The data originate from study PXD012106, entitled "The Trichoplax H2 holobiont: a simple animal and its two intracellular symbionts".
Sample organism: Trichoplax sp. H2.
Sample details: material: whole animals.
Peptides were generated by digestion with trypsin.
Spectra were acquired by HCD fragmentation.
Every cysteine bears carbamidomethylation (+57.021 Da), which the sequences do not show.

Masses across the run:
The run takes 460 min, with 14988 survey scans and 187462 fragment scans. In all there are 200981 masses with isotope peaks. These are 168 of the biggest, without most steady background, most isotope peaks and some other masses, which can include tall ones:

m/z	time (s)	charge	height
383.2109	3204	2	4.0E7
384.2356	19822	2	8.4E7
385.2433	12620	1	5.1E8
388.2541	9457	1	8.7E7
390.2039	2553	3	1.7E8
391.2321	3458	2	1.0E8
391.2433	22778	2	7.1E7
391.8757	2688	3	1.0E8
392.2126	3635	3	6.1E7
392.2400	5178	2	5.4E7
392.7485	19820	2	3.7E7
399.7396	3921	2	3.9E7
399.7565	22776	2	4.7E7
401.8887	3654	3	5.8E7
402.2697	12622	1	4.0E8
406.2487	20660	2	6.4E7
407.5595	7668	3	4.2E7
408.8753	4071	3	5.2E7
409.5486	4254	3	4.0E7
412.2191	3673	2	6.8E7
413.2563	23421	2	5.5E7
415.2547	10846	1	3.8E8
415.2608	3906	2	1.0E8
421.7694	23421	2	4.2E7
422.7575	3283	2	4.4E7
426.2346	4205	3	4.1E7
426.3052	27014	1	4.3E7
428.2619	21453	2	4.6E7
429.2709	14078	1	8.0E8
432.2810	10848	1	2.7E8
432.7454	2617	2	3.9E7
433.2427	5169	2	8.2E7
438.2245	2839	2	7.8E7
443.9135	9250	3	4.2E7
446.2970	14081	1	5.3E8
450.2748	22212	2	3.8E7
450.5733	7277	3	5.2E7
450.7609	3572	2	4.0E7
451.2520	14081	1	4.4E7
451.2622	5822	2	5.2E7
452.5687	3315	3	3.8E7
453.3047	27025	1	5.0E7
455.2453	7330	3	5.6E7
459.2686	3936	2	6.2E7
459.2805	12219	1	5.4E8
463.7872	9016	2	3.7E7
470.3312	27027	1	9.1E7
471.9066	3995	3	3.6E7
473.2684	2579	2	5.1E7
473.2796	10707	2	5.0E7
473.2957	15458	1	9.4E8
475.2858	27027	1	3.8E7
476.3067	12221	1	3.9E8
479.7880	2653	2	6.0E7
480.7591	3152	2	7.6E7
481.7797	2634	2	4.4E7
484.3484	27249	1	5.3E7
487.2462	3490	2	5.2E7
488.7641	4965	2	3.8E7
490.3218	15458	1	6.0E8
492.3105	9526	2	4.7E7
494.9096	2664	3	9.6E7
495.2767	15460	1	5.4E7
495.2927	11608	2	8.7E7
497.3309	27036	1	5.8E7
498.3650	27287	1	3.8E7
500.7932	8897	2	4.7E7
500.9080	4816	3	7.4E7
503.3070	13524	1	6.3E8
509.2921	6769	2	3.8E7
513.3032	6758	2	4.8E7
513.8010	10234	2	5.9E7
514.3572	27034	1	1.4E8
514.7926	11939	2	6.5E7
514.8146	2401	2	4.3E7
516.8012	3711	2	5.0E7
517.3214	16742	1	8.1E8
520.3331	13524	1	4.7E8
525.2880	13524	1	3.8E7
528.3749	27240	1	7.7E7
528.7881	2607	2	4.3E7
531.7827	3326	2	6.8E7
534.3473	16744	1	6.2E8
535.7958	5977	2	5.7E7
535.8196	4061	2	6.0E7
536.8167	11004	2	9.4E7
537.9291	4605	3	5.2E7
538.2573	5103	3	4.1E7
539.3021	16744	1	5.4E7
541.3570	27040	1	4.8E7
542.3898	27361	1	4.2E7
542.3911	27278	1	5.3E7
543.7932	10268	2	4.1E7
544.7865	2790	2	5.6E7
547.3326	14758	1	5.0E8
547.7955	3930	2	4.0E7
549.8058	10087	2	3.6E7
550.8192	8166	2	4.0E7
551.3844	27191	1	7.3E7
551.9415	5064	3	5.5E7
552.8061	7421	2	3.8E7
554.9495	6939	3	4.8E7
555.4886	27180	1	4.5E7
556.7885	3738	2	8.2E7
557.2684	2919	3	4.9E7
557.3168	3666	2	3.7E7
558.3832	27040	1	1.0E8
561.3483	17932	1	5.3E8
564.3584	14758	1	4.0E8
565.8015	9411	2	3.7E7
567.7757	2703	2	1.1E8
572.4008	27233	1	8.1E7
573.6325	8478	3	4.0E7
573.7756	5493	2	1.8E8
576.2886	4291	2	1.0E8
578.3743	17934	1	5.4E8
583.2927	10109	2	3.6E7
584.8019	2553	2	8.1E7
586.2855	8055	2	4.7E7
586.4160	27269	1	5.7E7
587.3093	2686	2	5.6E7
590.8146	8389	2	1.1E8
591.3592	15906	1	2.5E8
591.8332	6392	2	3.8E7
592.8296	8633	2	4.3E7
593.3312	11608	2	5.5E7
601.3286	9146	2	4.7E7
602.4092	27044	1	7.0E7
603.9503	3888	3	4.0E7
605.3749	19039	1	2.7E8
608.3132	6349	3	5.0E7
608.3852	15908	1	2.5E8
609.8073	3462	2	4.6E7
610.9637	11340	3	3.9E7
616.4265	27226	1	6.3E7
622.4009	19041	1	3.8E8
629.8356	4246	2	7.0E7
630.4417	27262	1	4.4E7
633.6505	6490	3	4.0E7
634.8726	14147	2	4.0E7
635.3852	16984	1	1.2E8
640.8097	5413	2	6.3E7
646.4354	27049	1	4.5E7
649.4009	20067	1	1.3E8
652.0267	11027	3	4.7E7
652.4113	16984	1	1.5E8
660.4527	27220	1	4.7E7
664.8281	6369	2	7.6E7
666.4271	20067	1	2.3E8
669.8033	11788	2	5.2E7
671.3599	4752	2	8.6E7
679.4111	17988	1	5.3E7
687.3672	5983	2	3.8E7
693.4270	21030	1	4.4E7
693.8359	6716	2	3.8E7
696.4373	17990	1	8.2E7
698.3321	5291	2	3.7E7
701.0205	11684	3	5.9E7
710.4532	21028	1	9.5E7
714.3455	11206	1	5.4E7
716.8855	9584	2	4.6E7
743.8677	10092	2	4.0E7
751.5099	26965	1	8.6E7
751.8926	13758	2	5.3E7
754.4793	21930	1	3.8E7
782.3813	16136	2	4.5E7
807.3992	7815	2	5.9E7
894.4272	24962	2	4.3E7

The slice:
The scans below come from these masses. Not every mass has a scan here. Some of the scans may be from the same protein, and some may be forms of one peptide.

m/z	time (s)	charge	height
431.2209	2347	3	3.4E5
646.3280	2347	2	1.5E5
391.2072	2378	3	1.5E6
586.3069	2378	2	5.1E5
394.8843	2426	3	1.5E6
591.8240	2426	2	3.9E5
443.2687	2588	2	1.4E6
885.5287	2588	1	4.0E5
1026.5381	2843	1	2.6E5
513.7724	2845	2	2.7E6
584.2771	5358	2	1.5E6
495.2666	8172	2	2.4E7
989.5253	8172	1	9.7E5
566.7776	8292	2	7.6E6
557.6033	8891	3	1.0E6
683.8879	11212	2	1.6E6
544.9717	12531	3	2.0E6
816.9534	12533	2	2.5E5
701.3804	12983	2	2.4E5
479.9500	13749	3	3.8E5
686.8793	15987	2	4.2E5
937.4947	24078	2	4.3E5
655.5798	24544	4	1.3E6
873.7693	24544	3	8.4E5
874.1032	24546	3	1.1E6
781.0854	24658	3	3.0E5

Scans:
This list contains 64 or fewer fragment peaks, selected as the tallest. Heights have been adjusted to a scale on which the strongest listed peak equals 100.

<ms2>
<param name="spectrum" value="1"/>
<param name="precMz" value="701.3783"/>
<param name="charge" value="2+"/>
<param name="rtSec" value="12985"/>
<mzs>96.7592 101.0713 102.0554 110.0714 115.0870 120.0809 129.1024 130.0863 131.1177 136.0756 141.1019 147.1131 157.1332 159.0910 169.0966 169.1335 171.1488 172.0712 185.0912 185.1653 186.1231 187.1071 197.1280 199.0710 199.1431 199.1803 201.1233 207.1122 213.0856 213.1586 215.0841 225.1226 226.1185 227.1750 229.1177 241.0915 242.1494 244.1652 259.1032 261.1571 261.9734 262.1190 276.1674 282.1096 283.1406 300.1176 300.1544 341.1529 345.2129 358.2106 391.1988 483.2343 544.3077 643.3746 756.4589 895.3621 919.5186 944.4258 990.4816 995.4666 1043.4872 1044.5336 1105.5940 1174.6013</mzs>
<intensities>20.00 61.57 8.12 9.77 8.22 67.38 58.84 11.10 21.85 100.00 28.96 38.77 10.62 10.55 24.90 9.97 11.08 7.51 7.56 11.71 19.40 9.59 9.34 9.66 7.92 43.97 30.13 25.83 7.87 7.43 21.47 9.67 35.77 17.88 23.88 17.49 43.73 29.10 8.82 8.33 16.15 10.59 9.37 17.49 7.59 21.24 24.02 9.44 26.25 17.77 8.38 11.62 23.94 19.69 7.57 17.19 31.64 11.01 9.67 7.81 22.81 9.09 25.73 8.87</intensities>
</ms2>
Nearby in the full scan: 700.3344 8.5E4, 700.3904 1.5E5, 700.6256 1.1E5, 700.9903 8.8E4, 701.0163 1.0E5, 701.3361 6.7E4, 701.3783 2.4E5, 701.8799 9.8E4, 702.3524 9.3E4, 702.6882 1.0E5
Sequence: APQWYLVSVNPK, very high
Matched peaks:
ion	m/z
imm Y	136.0756
imm Q	101.0713
y_1-H2O	129.1024
y_1	147.1131
y_8	919.5186
y_2	244.1652
a_2	141.1019
y_9	1105.5940
b_2	169.0966
y_5	544.3077
y_6	643.3746
y_3	358.2106
b_4	483.2343
y_1-NH3	130.0863
imm W	159.0910
y_7	756.4589

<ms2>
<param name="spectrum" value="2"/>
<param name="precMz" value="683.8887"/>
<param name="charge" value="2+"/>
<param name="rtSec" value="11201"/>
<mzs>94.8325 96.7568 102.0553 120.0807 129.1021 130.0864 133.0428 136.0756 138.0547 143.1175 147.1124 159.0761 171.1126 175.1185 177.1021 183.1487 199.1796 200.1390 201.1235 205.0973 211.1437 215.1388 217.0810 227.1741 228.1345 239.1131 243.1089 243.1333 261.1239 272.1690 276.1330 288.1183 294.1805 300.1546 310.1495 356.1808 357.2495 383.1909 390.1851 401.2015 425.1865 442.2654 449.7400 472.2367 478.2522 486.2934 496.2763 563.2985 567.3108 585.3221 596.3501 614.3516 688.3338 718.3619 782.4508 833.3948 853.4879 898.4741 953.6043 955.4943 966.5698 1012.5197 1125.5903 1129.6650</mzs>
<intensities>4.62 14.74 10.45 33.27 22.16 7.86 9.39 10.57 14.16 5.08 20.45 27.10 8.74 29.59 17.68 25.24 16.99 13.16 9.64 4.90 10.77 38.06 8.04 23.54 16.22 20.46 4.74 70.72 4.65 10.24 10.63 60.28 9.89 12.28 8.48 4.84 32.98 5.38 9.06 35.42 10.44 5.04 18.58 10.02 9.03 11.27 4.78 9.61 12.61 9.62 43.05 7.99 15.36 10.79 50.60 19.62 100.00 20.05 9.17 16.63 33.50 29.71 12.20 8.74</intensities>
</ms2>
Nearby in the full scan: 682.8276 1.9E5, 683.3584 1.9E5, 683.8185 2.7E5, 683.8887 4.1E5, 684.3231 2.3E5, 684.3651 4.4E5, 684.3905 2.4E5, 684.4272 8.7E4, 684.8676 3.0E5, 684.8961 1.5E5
Sequence: TGELLAVSPGVAPR, very high
Matched peaks:
ion	m/z
y_9	853.4879
b_3	288.1183
y_8	782.4508
y_6	596.3501
b_4	401.2015
y_10	966.5698
y_1	175.1185
b_2	159.0761
int. GVA	228.1345
b_6-H2O	567.3108
int. GEL	300.1546
imm E	102.0553
y_2	272.1690
b_6	585.3221
b_4-H2O	383.1909
b_5-H2O	496.2763
Apparently also in the isolation window: LELGGPLGNVQDR, 2+, precursor 684.37. Ions: b_2 243.1333, y_6 688.3338, y_8 898.4741, y_9 955.4943, y_10 1012.5197

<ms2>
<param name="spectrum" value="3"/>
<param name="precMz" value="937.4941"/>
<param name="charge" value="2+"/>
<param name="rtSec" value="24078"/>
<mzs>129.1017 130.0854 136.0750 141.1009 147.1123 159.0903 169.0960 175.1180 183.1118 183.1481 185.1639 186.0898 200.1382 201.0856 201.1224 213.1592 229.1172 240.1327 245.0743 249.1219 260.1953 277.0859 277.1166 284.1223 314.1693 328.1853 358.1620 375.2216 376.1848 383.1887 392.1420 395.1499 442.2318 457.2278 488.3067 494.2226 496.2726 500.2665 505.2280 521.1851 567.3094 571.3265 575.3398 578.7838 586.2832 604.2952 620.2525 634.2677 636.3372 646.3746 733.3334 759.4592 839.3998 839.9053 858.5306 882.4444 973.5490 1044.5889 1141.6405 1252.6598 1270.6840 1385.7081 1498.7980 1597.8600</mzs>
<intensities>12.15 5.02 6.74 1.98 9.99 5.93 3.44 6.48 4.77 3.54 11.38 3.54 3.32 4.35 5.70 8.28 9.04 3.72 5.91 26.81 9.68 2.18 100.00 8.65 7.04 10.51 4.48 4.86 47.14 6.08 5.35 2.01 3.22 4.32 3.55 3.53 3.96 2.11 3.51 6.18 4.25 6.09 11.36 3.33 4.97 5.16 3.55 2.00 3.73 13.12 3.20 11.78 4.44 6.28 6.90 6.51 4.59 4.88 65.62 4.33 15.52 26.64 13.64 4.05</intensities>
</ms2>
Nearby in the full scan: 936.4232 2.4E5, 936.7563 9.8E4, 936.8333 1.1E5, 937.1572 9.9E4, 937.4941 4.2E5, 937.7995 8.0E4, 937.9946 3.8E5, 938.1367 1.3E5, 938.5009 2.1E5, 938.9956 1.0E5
Sequence: FEVLDEPADVIASIDLK, very high
Matched peaks:
ion	m/z
b_2	277.1166
y_11	1141.6405
b_3	376.1848
a_2	249.1219
y_13	1385.7081
y_12	1270.6840
y_14	1498.7980
y_6	646.3746
y_1-H2O	129.1017
y_7	759.4592
int. VL-CO	185.1639
y_5	575.3398
int. VLD	328.1853
y_1	147.1123
y_2	260.1953
int. EV	229.1172
int. PAD	284.1223
int. VL	213.1592
y_8	858.5306
y_11²⁺	571.3265
int. PADV	383.1887
int. DE	245.0743
int. SI	201.1224
b_5	604.2952
y_1-NH3	130.0854
b_5-H2O	586.2832
y_10	1044.5889
y_3	375.2216
int. SI-H2O	183.1118
y_9	973.5490
int. LDE	358.1620
y_12-H2O	1252.6598
int. EVLD	457.2278
int. PADVIA	567.3094
y_15	1597.8600
int. PADVI	496.2726
y_4	488.3067
int. PA	169.0960
b_6	733.3334
int. PA-CO	141.1009

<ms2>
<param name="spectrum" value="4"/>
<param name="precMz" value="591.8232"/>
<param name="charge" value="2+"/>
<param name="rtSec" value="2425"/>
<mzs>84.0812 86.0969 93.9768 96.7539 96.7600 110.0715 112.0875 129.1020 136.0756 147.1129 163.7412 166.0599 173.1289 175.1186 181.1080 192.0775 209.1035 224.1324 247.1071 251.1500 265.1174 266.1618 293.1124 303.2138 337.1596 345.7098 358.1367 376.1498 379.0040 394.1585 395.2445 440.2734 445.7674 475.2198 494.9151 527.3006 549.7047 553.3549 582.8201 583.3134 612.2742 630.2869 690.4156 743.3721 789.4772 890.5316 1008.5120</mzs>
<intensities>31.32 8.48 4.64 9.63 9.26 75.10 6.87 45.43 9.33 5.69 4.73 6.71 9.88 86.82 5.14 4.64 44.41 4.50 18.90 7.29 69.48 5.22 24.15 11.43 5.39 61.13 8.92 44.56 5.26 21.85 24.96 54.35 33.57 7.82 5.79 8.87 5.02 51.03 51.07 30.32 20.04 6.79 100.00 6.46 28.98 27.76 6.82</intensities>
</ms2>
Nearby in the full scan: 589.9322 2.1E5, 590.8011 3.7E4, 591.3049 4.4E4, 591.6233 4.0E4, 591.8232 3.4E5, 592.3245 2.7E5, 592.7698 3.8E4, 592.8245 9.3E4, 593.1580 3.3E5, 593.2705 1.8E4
Sequence: EYTVHLHKR, very high
Matched peaks:
ion	m/z
y_5	690.4156
y_1	175.1186
imm H	110.0715
a_2	265.1174
y_5²⁺	345.7098
y_3	440.2734
parent-H2O²⁺	582.8201
y_4	553.3549
b_3-H2O	376.1498
y_7²⁺	445.7674
imm K-NH3	84.0812
parent-NH3²⁺	583.3134
y_6	789.4772
y_7	890.5316
y_6²⁺	395.2445
b_2	293.1124
b_3	394.1585
b_5-H2O	612.2742
y_2	303.2138
imm Y	136.0756
y_8²⁺	527.3006
imm L/I	86.0969
b_4-H2O	475.2198
int. HL	251.1500
imm R-NH3	112.0875
b_8	1008.5120
b_5	630.2869
b_6	743.3721
int. HK	266.1618

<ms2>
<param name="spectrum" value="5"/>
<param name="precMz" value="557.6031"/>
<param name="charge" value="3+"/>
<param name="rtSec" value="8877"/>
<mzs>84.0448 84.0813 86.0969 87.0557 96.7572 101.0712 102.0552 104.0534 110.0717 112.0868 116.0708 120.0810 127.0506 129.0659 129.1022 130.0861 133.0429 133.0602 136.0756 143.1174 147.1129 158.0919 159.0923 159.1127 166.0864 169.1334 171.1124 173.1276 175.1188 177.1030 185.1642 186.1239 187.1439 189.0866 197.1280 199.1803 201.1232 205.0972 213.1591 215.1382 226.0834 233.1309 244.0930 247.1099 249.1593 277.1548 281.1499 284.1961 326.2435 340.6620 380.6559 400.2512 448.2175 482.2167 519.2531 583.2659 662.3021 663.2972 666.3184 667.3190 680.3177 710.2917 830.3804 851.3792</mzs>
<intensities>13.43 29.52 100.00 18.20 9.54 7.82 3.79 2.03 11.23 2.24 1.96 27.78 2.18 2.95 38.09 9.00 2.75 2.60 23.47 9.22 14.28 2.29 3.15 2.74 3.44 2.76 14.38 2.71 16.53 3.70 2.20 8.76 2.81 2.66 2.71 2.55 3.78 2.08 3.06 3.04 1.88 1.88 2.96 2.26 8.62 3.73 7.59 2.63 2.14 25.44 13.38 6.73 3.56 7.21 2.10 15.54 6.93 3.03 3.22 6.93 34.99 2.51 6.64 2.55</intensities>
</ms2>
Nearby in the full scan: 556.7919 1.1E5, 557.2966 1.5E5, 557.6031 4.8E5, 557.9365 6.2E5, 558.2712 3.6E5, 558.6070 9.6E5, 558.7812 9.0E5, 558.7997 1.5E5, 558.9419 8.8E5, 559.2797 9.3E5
Sequence: GKFDISTAGNPTCFR, very high
Matched peaks:
ion	m/z
imm L/I	86.0969
y_5	680.3177
imm K-NH3	84.0813
imm F	120.0810
y_5²⁺	340.6620
imm N	87.0557
y_1	175.1188
y_4	583.2659
b_2	186.1239
int. AG-CO	101.0712
y_3	482.2167
y_5-H2O	662.3021
int. IS	201.1232
b_4	448.2175
y_5-NH3	663.2972
int. AG	129.0659
imm C(cam)	133.0429
int. IS-CO	173.1276
int. ST	189.0866
y_7	851.3792
y_1-NH3	158.0919
imm R-NH3	112.0868

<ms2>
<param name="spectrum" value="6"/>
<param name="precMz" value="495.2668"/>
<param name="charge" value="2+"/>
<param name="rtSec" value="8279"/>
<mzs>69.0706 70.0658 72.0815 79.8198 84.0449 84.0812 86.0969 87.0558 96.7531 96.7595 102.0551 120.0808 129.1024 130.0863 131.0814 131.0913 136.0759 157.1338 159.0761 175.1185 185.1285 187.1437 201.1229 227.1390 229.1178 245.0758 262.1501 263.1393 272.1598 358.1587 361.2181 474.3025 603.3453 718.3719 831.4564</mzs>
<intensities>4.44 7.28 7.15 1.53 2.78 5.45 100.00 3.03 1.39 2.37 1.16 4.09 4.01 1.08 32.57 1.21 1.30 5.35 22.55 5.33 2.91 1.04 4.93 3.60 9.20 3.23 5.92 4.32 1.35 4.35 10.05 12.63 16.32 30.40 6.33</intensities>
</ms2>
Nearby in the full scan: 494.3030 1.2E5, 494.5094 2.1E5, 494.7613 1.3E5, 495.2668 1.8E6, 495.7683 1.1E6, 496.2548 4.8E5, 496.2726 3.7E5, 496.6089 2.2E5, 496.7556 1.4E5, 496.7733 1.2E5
Sequence: SAIDEIVSR, very high
Matched peaks:
ion	m/z
imm L/I	86.0969
a_2	131.0814
y_6	718.3719
b_2	159.0761
y_5	603.3453
y_4	474.3025
y_3	361.2181
int. ID	229.1178
imm V	72.0815
y_7	831.4564
y_2	262.1501
int. AI-CO	157.1338
y_1	175.1185
int. ID-CO	201.1229
int. IDE	358.1587
int. DE	245.0758
int. AI	185.1285
imm E-H2O	84.0449
b_3	272.1598
imm E	102.0551

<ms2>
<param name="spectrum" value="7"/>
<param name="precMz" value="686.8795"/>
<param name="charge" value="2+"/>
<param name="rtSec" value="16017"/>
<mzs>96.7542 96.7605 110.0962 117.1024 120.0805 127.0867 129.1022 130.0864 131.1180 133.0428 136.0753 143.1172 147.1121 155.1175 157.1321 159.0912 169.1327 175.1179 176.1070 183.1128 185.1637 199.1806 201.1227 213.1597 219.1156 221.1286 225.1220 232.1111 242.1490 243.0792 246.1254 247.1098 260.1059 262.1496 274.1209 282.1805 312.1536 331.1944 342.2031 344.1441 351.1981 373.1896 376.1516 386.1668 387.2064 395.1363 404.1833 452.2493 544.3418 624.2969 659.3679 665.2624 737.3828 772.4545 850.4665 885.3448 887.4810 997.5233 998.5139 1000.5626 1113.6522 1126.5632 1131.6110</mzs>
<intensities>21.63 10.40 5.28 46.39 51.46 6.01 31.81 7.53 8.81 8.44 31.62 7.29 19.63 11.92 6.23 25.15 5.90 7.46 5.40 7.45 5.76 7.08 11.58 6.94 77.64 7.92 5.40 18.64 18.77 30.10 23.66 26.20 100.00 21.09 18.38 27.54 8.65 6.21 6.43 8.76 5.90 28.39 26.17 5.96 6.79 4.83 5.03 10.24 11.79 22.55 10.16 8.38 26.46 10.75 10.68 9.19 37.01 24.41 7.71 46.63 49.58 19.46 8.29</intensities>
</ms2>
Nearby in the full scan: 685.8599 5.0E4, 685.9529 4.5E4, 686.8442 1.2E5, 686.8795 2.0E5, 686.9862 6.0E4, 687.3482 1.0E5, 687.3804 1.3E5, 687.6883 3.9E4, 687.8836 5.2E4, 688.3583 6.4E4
Sequence: VCLLDIDVQGIK, very high
Matched peaks:
ion	m/z
b_2	260.1059
y_10	1113.6522
y_9	1000.5626
y_8	887.4810
y_1-H2O	129.1022
b_3	373.1896
y_1	147.1121
a_2	232.1111
y_5	544.3418
y_7	772.4545
y_6	659.3679
int. DID	344.1441
imm C(cam)	133.0428
y_1-NH3	130.0864
int. CLL	387.2064
int. LLD	342.2031
Apparently also in the isolation window: M[Oxidation]VEFILGDTGFK, 2+, precursor 686.85. Ions: b_2 247.1098, b_3 376.1516, y_4 452.2493, y_6 624.2969, y_7 737.3828, y_8 850.4665

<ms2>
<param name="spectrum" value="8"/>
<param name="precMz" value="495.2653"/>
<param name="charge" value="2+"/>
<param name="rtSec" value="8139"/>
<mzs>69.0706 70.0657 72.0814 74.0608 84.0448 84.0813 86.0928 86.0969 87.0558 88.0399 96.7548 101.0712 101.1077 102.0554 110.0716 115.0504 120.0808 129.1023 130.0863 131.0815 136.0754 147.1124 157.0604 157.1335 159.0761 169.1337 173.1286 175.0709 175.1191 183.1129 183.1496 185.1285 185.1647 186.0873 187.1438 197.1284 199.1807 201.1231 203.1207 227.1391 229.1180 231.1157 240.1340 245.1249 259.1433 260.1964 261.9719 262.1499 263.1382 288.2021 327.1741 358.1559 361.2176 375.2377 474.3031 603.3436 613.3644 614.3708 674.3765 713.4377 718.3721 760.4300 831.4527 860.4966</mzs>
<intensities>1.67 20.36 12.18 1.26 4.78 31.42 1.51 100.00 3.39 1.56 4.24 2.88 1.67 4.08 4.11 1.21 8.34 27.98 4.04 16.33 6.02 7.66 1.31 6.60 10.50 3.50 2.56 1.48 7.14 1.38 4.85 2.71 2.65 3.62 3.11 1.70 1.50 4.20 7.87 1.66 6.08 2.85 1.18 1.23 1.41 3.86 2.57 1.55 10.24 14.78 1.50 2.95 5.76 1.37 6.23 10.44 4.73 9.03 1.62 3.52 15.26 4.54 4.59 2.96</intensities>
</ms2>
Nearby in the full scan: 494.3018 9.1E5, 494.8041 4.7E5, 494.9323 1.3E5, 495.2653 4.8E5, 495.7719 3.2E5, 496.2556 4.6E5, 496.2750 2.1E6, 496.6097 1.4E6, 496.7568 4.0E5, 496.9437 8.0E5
The same precursor as scan 6, but 2 min earlier. Shared peaks include scan 6's b_2, y_1, y_2, y_3, y_4, y_5, y_6 and y_7.
Sequence: SAIDEIVSR, very high
Matched peaks:
ion	m/z
imm L/I	86.0969
a_2	131.0815
y_6	718.3721
imm V	72.0814
b_2	159.0761
y_5	603.3436
y_1	175.1191
int. AI-CO	157.1335
y_4	474.3031
int. ID	229.1180
y_3	361.2176
imm E-H2O	84.0448
y_7	831.4527
int. ID-CO	201.1231
imm E	102.0554
int. AI	185.1285
imm D	88.0399
y_2	262.1499
y_2-NH3	245.1249

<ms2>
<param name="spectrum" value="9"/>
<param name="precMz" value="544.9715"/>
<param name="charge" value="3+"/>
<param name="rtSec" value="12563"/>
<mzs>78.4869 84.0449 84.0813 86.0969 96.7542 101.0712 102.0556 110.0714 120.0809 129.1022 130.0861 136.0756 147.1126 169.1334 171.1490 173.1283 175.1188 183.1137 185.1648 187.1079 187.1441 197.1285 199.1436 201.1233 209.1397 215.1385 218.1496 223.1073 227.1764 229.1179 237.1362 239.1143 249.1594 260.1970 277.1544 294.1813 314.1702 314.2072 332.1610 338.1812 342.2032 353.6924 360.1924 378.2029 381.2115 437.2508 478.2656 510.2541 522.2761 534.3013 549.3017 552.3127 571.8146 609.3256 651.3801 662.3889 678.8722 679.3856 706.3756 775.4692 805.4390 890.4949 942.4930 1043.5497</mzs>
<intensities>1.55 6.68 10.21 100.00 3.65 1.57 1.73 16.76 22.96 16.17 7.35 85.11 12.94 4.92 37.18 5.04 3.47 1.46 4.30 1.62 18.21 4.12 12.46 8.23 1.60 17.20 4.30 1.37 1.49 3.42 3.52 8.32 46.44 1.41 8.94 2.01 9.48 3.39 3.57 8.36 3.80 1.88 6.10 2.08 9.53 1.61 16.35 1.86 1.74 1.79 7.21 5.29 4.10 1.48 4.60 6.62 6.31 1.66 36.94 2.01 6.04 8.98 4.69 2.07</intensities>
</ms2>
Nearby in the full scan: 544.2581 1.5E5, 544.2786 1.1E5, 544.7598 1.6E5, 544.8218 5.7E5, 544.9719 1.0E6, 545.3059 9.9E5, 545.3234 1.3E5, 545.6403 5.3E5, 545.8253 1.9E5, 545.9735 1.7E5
Sequence: LYTLVTHVPVESFK, very high
Matched peaks:
ion	m/z
imm L/I	86.0969
imm Y	136.0756
a_2	249.1594
y_6	706.3756
imm F	120.0809
int. TL-CO	187.1441
int. TL	215.1385
imm H	110.0714
y_1-H2O	129.1022
y_1	147.1126
imm K-NH3	84.0813
y_3	381.2115
b_2	277.1544
int. VTH	338.1812
int. TH	239.1143
int. VT	201.1233
y_1-NH3	130.0861
imm E-H2O	84.0449
y_12²⁺	678.8722
b_3-H2O	360.1924
y_7	805.4390
int. VT-CO	173.1283
int. VP-CO	169.1334
y_8	942.4930
int. VP	197.1285
y_10²⁺	571.8146
int. HV	237.1362
int. VE	229.1179
int. TLV	314.2072
b_3	378.2029
y_9	1043.5497
y_2	294.1813
y_6²⁺	353.6924
y_4	510.2541
y_9²⁺	522.2761
imm E	102.0556
int. VTHV	437.2508
int. HV-CO	209.1397
y_5	609.3256
int. VT-H2O	183.1137

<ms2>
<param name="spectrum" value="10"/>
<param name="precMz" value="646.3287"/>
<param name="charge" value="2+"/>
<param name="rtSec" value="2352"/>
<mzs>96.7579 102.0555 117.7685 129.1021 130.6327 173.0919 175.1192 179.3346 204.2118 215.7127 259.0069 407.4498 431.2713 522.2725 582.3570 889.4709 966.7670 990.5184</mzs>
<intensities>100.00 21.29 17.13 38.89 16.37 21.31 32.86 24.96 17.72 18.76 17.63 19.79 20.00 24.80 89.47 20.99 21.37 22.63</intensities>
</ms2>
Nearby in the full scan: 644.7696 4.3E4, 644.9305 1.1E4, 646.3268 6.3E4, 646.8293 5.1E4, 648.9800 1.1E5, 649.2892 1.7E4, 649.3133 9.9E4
Sequence: ATETEESLQKR, very high
Matched peaks:
ion	m/z
y_1	175.1192
y_8	990.5184
b_2	173.0919
imm E	102.0555
y_7	889.4709
y_3	431.2713

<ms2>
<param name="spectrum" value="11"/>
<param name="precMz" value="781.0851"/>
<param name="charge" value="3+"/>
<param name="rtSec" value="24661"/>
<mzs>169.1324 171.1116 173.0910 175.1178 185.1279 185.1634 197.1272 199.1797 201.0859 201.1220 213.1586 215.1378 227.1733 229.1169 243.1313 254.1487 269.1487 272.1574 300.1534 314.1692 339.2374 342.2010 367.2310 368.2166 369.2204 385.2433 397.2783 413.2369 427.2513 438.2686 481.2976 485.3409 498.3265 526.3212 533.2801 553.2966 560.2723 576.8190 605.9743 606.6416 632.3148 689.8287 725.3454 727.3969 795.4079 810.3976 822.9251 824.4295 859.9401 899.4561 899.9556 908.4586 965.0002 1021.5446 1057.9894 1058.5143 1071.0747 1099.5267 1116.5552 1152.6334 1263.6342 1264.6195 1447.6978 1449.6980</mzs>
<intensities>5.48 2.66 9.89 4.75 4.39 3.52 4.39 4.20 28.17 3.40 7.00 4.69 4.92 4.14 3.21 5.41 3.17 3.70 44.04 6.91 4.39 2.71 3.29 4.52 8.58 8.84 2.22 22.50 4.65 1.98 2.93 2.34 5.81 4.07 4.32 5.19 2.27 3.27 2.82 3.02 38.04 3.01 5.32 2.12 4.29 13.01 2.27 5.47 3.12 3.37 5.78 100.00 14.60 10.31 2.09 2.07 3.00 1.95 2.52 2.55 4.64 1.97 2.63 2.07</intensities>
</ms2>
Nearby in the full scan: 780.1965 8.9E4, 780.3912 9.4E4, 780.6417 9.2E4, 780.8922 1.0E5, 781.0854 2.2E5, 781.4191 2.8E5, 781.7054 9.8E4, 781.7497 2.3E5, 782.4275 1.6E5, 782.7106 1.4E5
Sequence: AEVLLPVGIADFPYEMARPPR, very high
Matched peaks:
ion	m/z
y_16²⁺	908.4586
b_3	300.1534
y_10²⁺	632.3148
b_2	201.0859
b_4	413.2369
y_17²⁺	965.0002
y_14²⁺	810.3976
y_18²⁺	1021.5446
a_2	173.0910
a_4	385.2433
y_3	369.2204
int. VL	213.1586
a_5	498.3265
y_16-H2O²⁺ M+1	899.9556
int. PV-CO	169.1324
int. PVG	254.1487
y_12²⁺	725.3454
int. PVGIAD	553.2966
int. LL	227.1733
y_1	175.1178
y_10	1263.6342
int. IA	185.1279
int. PV	197.1272
int. LL-CO	199.1797
int. EV	229.1169
b_5	526.3212
a_3	272.1574
int. VL-CO	185.1634
int. EV-CO	201.1220
y_16-H2O²⁺	899.4561
int. LPVG	367.2310
y_15²⁺	859.9401
y_11²⁺	689.8287
y_19²⁺	1071.0747
int. EVL	342.2010
int. GI	171.1116
y_9	1116.5552
y_6	727.3969
y_12	1449.6980
int. PVGIA	438.2686
y_9-NH3	1099.5267

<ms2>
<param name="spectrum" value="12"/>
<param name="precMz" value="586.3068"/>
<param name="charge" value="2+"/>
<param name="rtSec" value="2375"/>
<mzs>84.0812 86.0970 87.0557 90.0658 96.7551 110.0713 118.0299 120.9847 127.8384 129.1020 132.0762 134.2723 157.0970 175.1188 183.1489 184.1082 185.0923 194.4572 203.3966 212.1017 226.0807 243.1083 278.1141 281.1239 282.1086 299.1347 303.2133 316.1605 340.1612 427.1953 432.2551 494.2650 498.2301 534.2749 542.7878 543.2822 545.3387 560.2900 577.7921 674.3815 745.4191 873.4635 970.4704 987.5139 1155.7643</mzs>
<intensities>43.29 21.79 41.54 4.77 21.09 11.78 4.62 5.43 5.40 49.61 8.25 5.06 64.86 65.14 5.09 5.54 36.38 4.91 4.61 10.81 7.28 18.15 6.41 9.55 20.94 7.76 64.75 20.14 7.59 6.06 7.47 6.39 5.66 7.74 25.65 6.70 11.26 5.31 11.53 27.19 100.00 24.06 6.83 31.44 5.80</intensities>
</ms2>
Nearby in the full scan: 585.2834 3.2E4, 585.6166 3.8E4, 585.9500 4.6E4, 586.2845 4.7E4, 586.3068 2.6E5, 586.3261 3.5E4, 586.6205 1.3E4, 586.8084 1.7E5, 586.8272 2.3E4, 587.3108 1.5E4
Sequence: SPNQAELEKR, very high
Matched peaks:
ion	m/z
y_6	745.4191
y_1	175.1188
a_2	157.0970
y_2	303.2133
imm K-NH3	84.0812
imm N	87.0557
b_2	185.0923
y_8	987.5139
y_5	674.3815
y_9²⁺	542.7878
imm L/I	86.0970
b_3-NH3	282.1086
int. NQ	243.1083
parent-NH3²⁺	577.7921
y_4	545.3387
int. PN	212.1017
b_3-H2O	281.1239
b_3	299.1347
y_9-NH3²⁺	534.2749
int. PNQ	340.1612
y_3	432.2551
y_8²⁺	494.2650
b_4	427.1953
b_5	498.2301
int. PN-CO	184.1082

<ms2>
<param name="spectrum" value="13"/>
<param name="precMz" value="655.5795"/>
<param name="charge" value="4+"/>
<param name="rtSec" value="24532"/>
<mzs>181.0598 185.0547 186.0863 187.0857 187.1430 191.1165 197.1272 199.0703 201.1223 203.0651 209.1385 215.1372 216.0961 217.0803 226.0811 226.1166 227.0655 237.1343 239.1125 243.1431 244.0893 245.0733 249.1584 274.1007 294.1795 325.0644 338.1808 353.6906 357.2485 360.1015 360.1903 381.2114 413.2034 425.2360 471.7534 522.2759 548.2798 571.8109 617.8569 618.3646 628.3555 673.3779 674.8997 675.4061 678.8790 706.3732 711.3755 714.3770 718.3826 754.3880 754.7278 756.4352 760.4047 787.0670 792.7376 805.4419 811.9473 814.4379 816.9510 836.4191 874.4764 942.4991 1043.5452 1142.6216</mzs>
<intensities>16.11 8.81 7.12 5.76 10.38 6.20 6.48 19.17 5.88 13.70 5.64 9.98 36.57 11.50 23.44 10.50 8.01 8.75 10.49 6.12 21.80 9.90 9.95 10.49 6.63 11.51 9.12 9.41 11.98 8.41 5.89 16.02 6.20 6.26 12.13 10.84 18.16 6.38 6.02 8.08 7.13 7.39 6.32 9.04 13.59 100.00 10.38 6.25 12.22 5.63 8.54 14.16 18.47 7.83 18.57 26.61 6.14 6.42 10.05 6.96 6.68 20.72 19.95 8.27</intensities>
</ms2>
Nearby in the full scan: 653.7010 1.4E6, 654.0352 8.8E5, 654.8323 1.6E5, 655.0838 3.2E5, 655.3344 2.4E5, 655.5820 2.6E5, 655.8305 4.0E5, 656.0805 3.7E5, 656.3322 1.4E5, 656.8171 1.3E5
Compared with scan 9, the neutral mass is about 986.40 Da heavier. Recurring here: scan 9's y_6, y_6²⁺, y_7, y_8, y_9, y_9²⁺, y_10²⁺ and y_12²⁺.
Sequence: NEDEDAANKLYTLVTHVPVESFK, very high
Matched peaks:
ion	m/z
y_6	706.3732
a_2	216.0961
y_7	805.4419
b_2-H2O	226.0811
b_2	244.0893
y_8	942.4991
y_9	1043.5452
int. ES-H2O	199.0703
y_21³⁺	792.7376
y_13²⁺	760.4047
y_3	381.2114
y_12²⁺	678.8790
y_8²⁺	471.7534
int. ES	217.0803
y_9²⁺	522.2759
int. TH	239.1125
int. TL-CO	187.1430
y_19³⁺	711.3755
y_14²⁺	816.9510
int. TL	215.1372
int. ED	245.0733
y_6²⁺	353.6906
int. VTH	338.1808
int. HV	237.1343
y_20³⁺ M+1	754.7278
int. DED	360.1015
y_10	1142.6216
b_2-NH3	227.0655
y_11²⁺	628.3555
int. AN	186.0863
y_2	294.1795
int. VP	197.1272
y_10²⁺	571.8109
int. VPVE	425.2360
int. PVES	413.2034
int. NK	243.1431
int. VT	201.1223
int. HV-CO	209.1385
y_20³⁺	754.3880

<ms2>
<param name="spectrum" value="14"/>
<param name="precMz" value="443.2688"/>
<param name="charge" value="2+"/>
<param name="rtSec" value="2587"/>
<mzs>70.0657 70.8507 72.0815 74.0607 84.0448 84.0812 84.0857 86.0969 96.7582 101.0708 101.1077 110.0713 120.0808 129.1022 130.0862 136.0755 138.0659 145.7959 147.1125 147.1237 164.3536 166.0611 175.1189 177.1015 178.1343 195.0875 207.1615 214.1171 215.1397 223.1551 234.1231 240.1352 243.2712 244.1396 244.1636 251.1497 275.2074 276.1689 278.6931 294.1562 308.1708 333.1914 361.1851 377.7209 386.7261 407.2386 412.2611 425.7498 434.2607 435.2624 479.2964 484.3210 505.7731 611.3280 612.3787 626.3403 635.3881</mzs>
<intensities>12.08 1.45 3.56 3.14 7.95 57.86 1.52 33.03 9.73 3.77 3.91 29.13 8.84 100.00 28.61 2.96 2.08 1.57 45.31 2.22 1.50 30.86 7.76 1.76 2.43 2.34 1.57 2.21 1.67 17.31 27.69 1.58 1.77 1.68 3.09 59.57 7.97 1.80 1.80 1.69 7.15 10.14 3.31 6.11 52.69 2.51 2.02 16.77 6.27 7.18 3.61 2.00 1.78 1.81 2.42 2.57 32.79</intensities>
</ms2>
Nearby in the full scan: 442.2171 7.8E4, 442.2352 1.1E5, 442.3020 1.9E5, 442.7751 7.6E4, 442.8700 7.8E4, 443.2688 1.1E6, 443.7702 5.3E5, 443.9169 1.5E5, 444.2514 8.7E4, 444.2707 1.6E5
Sequence: LHGVGFKK, very high
Matched peaks:
ion	m/z
y_1-H2O	129.1022
b_2	251.1497
imm K-NH3	84.0812
y_7²⁺	386.7261
y_1	147.1125
imm L/I	86.0969
y_6	635.3881
imm H	110.0713
y_1-NH3	130.0862
a_2	223.1551
int. GFK	333.1914
imm F	120.0808
y_2	275.2074
b_3	308.1708
parent-H2O²⁺	434.2607
imm K	101.1077
y_4	479.2964
imm V	72.0815
int. GVGF	361.1851
b_4	407.2386
int. HG	195.0875
int. GVG	214.1171
b_6	611.3280
int. FK	276.1689
int. HGV	294.1562

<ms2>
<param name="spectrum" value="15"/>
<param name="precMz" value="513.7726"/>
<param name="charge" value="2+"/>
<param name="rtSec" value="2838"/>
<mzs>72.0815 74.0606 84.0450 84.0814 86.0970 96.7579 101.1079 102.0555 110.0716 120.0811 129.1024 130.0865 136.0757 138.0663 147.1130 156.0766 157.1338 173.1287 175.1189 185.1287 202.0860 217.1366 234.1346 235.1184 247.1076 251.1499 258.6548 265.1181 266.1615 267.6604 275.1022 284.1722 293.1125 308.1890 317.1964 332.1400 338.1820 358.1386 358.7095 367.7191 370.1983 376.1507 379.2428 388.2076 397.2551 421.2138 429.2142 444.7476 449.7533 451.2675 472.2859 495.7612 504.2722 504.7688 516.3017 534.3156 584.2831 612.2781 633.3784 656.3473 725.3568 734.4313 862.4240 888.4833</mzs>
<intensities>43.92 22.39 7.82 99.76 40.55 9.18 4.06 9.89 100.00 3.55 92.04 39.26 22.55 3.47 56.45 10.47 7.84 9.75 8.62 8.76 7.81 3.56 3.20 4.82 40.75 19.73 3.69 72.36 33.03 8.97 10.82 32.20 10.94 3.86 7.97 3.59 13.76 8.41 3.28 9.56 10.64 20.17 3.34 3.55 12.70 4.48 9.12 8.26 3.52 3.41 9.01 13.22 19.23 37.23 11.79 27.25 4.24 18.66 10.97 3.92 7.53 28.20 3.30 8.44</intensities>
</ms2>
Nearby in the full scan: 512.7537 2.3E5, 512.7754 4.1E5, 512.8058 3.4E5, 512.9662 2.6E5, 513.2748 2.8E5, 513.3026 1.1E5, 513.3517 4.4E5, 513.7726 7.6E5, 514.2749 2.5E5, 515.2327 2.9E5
Compared with scan 4, this peptide measures about 156.10 Da lighter. Recurring here: that scan's b_2. Shifted by that mass, divided by the ion's charge: scan 4's y_2 to 147.1130 (y_1 here), y_3 to 284.1722 (y_2 here), y_4 to 397.2551 (y_3 here), y_5 to 534.3156 (y_4 here), y_5²⁺ to 267.6604 (y_4²⁺ here).
Sequence: EYTVHLHK, very high
Matched peaks:
ion	m/z
imm H	110.0716
imm K-NH3	84.0814
y_1-H2O	129.1024
a_2	265.1181
y_1	147.1130
imm V	72.0815
imm L/I	86.0970
y_1-NH3	130.0865
parent-H2O²⁺	504.7688
y_2-H2O	266.1615
y_2	284.1722
y_6	734.4313
y_4	534.3156
imm Y	136.0757
imm T	74.0606
b_3-H2O	376.1507
int. HL	251.1499
b_5-H2O	612.2781
int. TVH	338.1820
y_3	397.2551
y_4-H2O	516.3017
y_5	633.3784
b_2	293.1125
b_2-H2O	275.1022
a_1	102.0555
y_6²⁺	367.7191
y_4²⁺	267.6604
y_5²⁺	317.1964
imm E-H2O	84.0450
b_6-H2O	725.3568
imm K	101.1079
int. HLH	388.2076
int. TVHL	451.2675
y_3-H2O	379.2428
b_7-H2O	862.4240
y_6-H2O²⁺	358.7095

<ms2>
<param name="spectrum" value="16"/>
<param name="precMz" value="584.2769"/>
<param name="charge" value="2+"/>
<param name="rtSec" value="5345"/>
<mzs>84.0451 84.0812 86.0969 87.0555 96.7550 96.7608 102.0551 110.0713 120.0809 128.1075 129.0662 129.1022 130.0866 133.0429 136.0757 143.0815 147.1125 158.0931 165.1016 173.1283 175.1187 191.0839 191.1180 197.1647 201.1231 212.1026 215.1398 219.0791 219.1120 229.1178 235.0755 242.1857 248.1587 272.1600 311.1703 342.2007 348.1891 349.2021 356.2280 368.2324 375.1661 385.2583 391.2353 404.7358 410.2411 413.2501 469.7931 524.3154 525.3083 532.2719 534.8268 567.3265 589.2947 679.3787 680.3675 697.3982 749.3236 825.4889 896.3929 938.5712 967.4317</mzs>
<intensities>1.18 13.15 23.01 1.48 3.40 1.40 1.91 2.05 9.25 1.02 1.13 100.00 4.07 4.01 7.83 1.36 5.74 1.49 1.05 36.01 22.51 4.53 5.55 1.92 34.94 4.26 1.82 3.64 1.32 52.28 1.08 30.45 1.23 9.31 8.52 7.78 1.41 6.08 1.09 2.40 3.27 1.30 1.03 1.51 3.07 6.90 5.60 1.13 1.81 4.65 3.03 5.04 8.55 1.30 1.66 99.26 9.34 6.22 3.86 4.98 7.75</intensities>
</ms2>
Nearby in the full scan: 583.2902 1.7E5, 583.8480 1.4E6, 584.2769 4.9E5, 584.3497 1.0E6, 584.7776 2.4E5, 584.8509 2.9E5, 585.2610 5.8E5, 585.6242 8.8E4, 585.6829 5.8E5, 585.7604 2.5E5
Sequence: SIAFCGPSGSGK, very high
Matched peaks:
ion	m/z
y_1-H2O	129.1022
a_2	173.1283
b_2	201.1231
imm L/I	86.0969
imm K-NH3	84.0812
y_8	749.3236
b_3	272.1600
imm F	120.0809
y_7	589.2947
y_10	967.4317
y_1	147.1125
y_6	532.2719
y_1-NH3	130.0866
imm C(cam)	133.0429
y_9	896.3929
y_8²⁺	375.1661
y_4	348.1891
Apparently also in the isolation window: VELKPTNPIR, 2+, precursor 583.85. Ions: y_1 175.1187, b_2 229.1178, b_3 342.2007, y_3 385.2583, y_6 697.3982, y_7 825.4889, y_8 938.5712

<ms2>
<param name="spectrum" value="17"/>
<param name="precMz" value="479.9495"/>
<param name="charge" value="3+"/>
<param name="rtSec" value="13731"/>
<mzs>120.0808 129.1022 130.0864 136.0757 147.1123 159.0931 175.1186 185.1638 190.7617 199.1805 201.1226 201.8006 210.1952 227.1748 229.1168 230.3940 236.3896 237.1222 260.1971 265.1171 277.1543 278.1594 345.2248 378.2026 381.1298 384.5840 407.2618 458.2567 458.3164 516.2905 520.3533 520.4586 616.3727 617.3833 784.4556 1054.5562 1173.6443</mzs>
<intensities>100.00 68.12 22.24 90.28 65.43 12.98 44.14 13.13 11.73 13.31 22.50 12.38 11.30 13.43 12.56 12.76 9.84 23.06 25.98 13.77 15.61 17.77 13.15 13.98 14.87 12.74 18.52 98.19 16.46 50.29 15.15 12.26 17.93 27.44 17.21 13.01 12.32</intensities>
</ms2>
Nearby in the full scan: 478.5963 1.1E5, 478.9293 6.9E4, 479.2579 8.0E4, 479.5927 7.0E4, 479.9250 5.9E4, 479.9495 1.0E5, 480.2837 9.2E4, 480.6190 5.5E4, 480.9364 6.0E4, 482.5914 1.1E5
Sequence: KTDLPVTYIFIK, very high
Matched peaks:
ion	m/z
imm F	120.0808
b_4	458.2567
imm Y	136.0757
y_1-H2O	129.1022
y_1	147.1123
b_9²⁺	516.2905
y_2	260.1971
int. TY-CO	237.1222
int. VT	201.1226
y_1-NH3	130.0864
y_3	407.2618
b_5²⁺	278.1594
y_6	784.4556
int. YI	277.1543
y_4	520.3533
int. TYI	378.2026
int. TY	265.1171
int. DL	229.1168

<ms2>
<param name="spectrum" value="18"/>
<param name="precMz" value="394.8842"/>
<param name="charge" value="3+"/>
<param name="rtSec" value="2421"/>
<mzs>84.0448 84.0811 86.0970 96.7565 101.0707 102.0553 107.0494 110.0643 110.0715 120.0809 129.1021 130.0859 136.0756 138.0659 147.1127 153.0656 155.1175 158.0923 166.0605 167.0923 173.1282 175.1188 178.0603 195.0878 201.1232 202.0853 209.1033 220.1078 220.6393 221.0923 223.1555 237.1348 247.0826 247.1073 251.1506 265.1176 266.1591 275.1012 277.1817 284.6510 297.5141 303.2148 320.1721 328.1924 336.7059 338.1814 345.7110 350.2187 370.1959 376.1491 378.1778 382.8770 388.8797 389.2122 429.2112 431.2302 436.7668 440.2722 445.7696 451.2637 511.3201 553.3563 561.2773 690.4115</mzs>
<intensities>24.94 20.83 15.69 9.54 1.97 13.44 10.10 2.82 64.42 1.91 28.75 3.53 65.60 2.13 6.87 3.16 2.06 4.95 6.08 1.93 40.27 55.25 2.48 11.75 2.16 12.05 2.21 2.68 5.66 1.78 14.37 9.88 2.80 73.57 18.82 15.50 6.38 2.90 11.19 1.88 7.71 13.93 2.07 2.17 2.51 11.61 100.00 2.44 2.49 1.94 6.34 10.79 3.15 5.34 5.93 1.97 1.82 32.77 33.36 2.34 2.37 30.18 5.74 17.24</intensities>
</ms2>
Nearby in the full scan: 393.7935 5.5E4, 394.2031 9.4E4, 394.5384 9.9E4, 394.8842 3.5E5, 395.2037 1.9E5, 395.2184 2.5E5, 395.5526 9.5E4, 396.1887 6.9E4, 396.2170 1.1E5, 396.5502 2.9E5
Same neutral mass as scan 4, at another charge and at about the same time. The peaks in common include that scan's y_1, y_2, y_3, y_4, y_5, y_5²⁺ and y_7²⁺.
Sequence: EYTVHLHKR, very high
Matched peaks:
ion	m/z
y_5²⁺	345.7110
imm Y	136.0756
imm H	110.0715
y_1	175.1188
int. TV-CO	173.1282
y_7²⁺	445.7696
y_3	440.2722
y_4	553.3563
imm E-H2O	84.0448
imm K-NH3	84.0811
int. HL	251.1506
y_5	690.4115
imm L/I	86.0970
a_2	265.1176
int. HL-CO	223.1555
y_2	303.2148
a_1	102.0553
int. TVH	338.1814
y_4²⁺	277.1817
int. VH	237.1348
y_7³⁺	297.5141
int. HK	266.1591
y_3²⁺	220.6393
parent-NH3³⁺	389.2122
y_1-NH3	158.0923
parent-H2O³⁺	388.8797
b_2-H2O	275.1012
int. VHL	350.2187
int. TVHL	451.2637
int. TV	201.1232
int. TVH-H2O	320.1721
b_3-H2O	376.1491
y_7-H2O²⁺	436.7668

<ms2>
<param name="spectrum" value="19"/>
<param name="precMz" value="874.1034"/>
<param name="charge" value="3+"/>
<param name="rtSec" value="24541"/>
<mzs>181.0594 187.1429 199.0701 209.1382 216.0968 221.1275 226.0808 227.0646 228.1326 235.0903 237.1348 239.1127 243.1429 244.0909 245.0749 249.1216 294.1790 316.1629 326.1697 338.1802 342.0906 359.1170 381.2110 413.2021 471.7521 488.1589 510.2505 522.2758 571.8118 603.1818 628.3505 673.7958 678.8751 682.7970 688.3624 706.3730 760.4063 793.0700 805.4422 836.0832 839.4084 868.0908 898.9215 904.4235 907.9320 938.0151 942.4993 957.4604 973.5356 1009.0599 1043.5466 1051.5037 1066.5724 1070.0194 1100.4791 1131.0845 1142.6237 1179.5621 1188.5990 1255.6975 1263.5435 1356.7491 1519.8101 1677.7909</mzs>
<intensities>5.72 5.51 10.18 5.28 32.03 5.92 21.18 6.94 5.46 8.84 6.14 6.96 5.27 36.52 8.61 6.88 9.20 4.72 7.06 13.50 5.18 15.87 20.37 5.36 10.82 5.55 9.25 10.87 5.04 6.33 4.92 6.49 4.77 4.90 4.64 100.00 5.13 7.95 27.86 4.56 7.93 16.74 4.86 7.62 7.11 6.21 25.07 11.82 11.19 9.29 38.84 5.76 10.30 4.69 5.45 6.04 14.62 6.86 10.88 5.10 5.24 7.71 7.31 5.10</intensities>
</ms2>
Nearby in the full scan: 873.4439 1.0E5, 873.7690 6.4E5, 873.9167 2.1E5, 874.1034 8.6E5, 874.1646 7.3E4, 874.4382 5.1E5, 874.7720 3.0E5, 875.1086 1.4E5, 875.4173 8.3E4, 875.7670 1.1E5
Sequence: NEDEDAANKLYTLVTHVPVESFK selected as M+1, very high
Matched peaks:
ion	m/z
y_6	706.3730
y_9	1043.5466
b_2	244.0909
a_2	216.0968
y_7	805.4422
y_8	942.4993
b_2-H2O	226.0808
y_3	381.2110
parent-NH3³⁺	868.0908
b_3	359.1170
y_10	1142.6237
int. VTH	338.1802
b_17²⁺	957.4604
y_17²⁺	973.5356
y_21²⁺	1188.5990
y_9²⁺	522.2758
y_8²⁺	471.7521
y_19²⁺	1066.5724
y_18²⁺	1009.0599
y_4	510.2505
y_2	294.1790
int. ED	245.0749
y_12	1356.7491
y_13	1519.8101
b_16²⁺	907.9320
int. PVE	326.1697
int. TH	239.1127
b_2-NH3	227.0646
b_12-H2O²⁺	673.7958
b_5	603.1818
y_16²⁺	938.0151
int. HV	237.1348
y_20²⁺	1131.0845
b_4	488.1589
b_10	1100.4791
int. PVES	413.2021
int. HV-CO	209.1382
int. NK	243.1429
b_11	1263.5435
b_3-NH3	342.0906
y_13²⁺	760.4063
y_11	1255.6975
b_15	1677.7909
y_10²⁺	571.8118
y_11²⁺	628.3505
b_12²⁺	682.7970
b_16-H2O²⁺	898.9215
y_12²⁺	678.8751
y_6-H2O	688.3624

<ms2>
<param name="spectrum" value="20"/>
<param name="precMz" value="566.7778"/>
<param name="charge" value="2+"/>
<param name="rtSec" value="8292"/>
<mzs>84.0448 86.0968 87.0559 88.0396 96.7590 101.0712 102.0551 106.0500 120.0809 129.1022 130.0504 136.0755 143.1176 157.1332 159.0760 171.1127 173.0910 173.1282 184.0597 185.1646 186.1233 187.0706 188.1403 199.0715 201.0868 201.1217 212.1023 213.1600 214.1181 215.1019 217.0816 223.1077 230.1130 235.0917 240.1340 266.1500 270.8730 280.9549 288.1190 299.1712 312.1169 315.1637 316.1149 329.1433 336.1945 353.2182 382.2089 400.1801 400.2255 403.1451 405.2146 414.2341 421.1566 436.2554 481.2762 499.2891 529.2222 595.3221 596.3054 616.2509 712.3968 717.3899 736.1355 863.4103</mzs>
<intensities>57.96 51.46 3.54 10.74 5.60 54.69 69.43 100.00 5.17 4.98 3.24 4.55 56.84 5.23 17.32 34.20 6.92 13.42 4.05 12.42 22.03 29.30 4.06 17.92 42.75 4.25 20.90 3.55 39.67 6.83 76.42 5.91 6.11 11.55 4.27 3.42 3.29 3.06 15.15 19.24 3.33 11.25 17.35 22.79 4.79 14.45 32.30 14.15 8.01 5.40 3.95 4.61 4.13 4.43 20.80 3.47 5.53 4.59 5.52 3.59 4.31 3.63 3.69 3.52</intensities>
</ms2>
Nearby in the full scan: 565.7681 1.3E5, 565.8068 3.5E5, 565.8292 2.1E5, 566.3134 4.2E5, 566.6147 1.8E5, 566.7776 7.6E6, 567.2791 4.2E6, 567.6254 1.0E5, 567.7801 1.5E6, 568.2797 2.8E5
Sequence: GLQTVNVDAES, very high
Matched peaks:
ion	m/z
y_1	106.0500
y_2-H2O	217.0816
imm E	102.0551
imm E-H2O	84.0448
a_2	143.1176
imm Q	101.0712
imm L/I	86.0968
int. AE	201.0868
int. VN	214.1181
b_2	171.1127
b_4-H2O	382.2089
int. DA	187.0706
int. NVD	329.1433
int. VN-CO	186.1233
int. QT-H2O	212.1023
b_5-H2O	481.2762
b_3	299.1712
int. DAE	316.1149
int. DA-CO	159.0760
y_3-H2O	288.1190
int. NVDA	400.1801
int. TV-CO	173.1282
y_2	235.0917
int. TVN	315.1637
y_1-H2O	88.0396
b_4	400.2255
int. AE-CO	173.0910
int. VD	215.1019
int. QT	230.1130
b_6-NH3	596.3054
y_4-H2O	403.1451
int. TVNV	414.2341
b_6-H2O	595.3221
b_7	712.3968
int. TV	201.1217
y_4	421.1566
y_6-H2O	616.2509
imm N	87.0559
b_5	499.2891

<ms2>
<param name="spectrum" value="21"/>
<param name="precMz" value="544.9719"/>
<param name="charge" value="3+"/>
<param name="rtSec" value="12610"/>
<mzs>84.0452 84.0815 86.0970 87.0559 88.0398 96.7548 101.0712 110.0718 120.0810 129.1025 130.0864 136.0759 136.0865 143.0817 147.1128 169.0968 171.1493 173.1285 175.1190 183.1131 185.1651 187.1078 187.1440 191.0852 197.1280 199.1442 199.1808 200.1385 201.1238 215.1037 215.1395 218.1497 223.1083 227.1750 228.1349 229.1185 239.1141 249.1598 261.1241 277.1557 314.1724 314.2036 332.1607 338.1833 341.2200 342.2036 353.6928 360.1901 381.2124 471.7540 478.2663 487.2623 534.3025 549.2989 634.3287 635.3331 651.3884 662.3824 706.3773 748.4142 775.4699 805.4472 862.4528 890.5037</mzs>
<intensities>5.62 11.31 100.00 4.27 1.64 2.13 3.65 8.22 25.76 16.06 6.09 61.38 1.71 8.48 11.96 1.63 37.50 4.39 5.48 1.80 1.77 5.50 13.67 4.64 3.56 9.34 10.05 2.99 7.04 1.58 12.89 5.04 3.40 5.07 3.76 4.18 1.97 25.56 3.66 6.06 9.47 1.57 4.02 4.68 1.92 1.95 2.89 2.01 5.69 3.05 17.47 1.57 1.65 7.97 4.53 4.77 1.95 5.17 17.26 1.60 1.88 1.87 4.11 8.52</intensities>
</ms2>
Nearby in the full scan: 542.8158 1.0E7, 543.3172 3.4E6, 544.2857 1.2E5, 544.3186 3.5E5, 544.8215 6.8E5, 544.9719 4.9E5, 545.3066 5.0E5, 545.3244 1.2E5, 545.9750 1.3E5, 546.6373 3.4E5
Same precursor as scan 9. Recurring here: that scan's b_2, y_1, y_3, y_6, y_6²⁺ and y_7.
Sequence: LYTLVTHVPVESFK, high
Matched peaks:
ion	m/z
imm L/I	86.0970
imm Y	136.0759
imm F	120.0810
a_2	249.1598
y_6	706.3773
y_1-H2O	129.1025
int. TL-CO	187.1440
int. TL	215.1395
y_1	147.1128
imm K-NH3	84.0815
imm H	110.0718
int. VT	201.1238
y_1-NH3	130.0864
b_2	277.1557
y_3	381.2124
imm E-H2O	84.0452
int. VTH	338.1833
int. VT-CO	173.1285
int. VE	229.1185
int. VP	197.1280
y_8²⁺	471.7540
y_6²⁺	353.6928
b_3-H2O	360.1901
int. TH	239.1141
y_7	805.4472
int. VT-H2O	183.1131

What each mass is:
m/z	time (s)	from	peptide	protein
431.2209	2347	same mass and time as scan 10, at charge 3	ATETEESLQKR	guanylate kinase (B3RRU9)
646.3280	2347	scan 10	ATETEESLQKR	guanylate kinase (B3RRU9)
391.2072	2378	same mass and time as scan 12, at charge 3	SPNQAELEKR	guanylate kinase (B3RRU9)
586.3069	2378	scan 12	SPNQAELEKR	guanylate kinase (B3RRU9)
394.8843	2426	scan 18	EYTVHLHKR	Large ribosomal subunit protein eL31 (B3S6Y4)
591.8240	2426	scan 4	EYTVHLHKR	Large ribosomal subunit protein eL31 (B3S6Y4)
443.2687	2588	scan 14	LHGVGFKK	Large ribosomal subunit protein eL31 (B3S6Y4)
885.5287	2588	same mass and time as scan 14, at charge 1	LHGVGFKK	Large ribosomal subunit protein eL31 (B3S6Y4)
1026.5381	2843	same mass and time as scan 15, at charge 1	EYTVHLHK	Large ribosomal subunit protein eL31 (B3S6Y4)
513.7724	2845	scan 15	EYTVHLHK	Large ribosomal subunit protein eL31 (B3S6Y4)
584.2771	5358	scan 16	SIAFCGPSGSGK	guanylate kinase (B3RRU9)
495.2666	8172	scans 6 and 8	SAIDEIVSR	Large ribosomal subunit protein eL31 (B3S6Y4)
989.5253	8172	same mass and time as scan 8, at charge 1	SAIDEIVSR	Large ribosomal subunit protein eL31 (B3S6Y4)
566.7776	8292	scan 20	GLQTVNVDAES	Large ribosomal subunit protein eL31 (B3S6Y4)
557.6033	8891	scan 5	GKFDISTAGNPTCFR	Chitin-binding type-4 domain-containing protein (B3S1A9)
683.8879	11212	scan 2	TGELLAVSPGVAPR	Chitin-binding type-4 domain-containing protein (B3S1A9)
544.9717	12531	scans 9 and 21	LYTLVTHVPVESFK	Large ribosomal subunit protein eL31 (B3S6Y4)
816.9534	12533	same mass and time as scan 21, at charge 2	LYTLVTHVPVESFK	Large ribosomal subunit protein eL31 (B3S6Y4)
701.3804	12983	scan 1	APQWYLVSVNPK	Chitin-binding type-4 domain-containing protein (B3S1A9)
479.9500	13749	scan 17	KTDLPVTYIFIK	guanylate kinase (B3RRU9)
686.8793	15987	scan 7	VCLLDIDVQGIK	guanylate kinase (B3RRU9)
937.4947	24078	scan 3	FEVLDEPADVIASIDLK	Chitin-binding type-4 domain-containing protein (B3S1A9)
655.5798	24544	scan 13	NEDEDAANKLYTLVTHVPVESFK	Large ribosomal subunit protein eL31 (B3S6Y4)
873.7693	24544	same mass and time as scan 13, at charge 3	NEDEDAANKLYTLVTHVPVESFK	Large ribosomal subunit protein eL31 (B3S6Y4)
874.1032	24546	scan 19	NEDEDAANKLYTLVTHVPVESFK selected as M+1	Large ribosomal subunit protein eL31 (B3S6Y4)
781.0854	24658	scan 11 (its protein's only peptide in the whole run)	AEVLLPVGIADFPYEMARPPR	Epoxide hydrolase (B3RXI2) (rests on one peptide)

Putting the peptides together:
- Scans 1, 2, 3 and 5: 4 peptides of Chitin-binding type-4 domain-containing protein (TRIADDRAFT_58259, B3S1A9, Trichoplax adhaerens). These scans cover residues 33-47, 442-455, 461-472 and 510-526 of its 549 residues.
- Scans 4, 6, 8, 9, 13, 14, 15, 18, 19, 20 and 21: 7 peptides of Large ribosomal subunit protein eL31 (TRIADDRAFT_63137, B3S6Y4, Trichoplax adhaerens). These scans cover residues 11-36 and 89-122 of its 122 residues.
- Scans 7, 10, 12, 16 and 17: 5 peptides of guanylate kinase (TRIADDRAFT_50000, B3RRU9, Trichoplax adhaerens). These scans cover residues 5-16, 96-107, 111-132 and 137-147 of its 188 residues.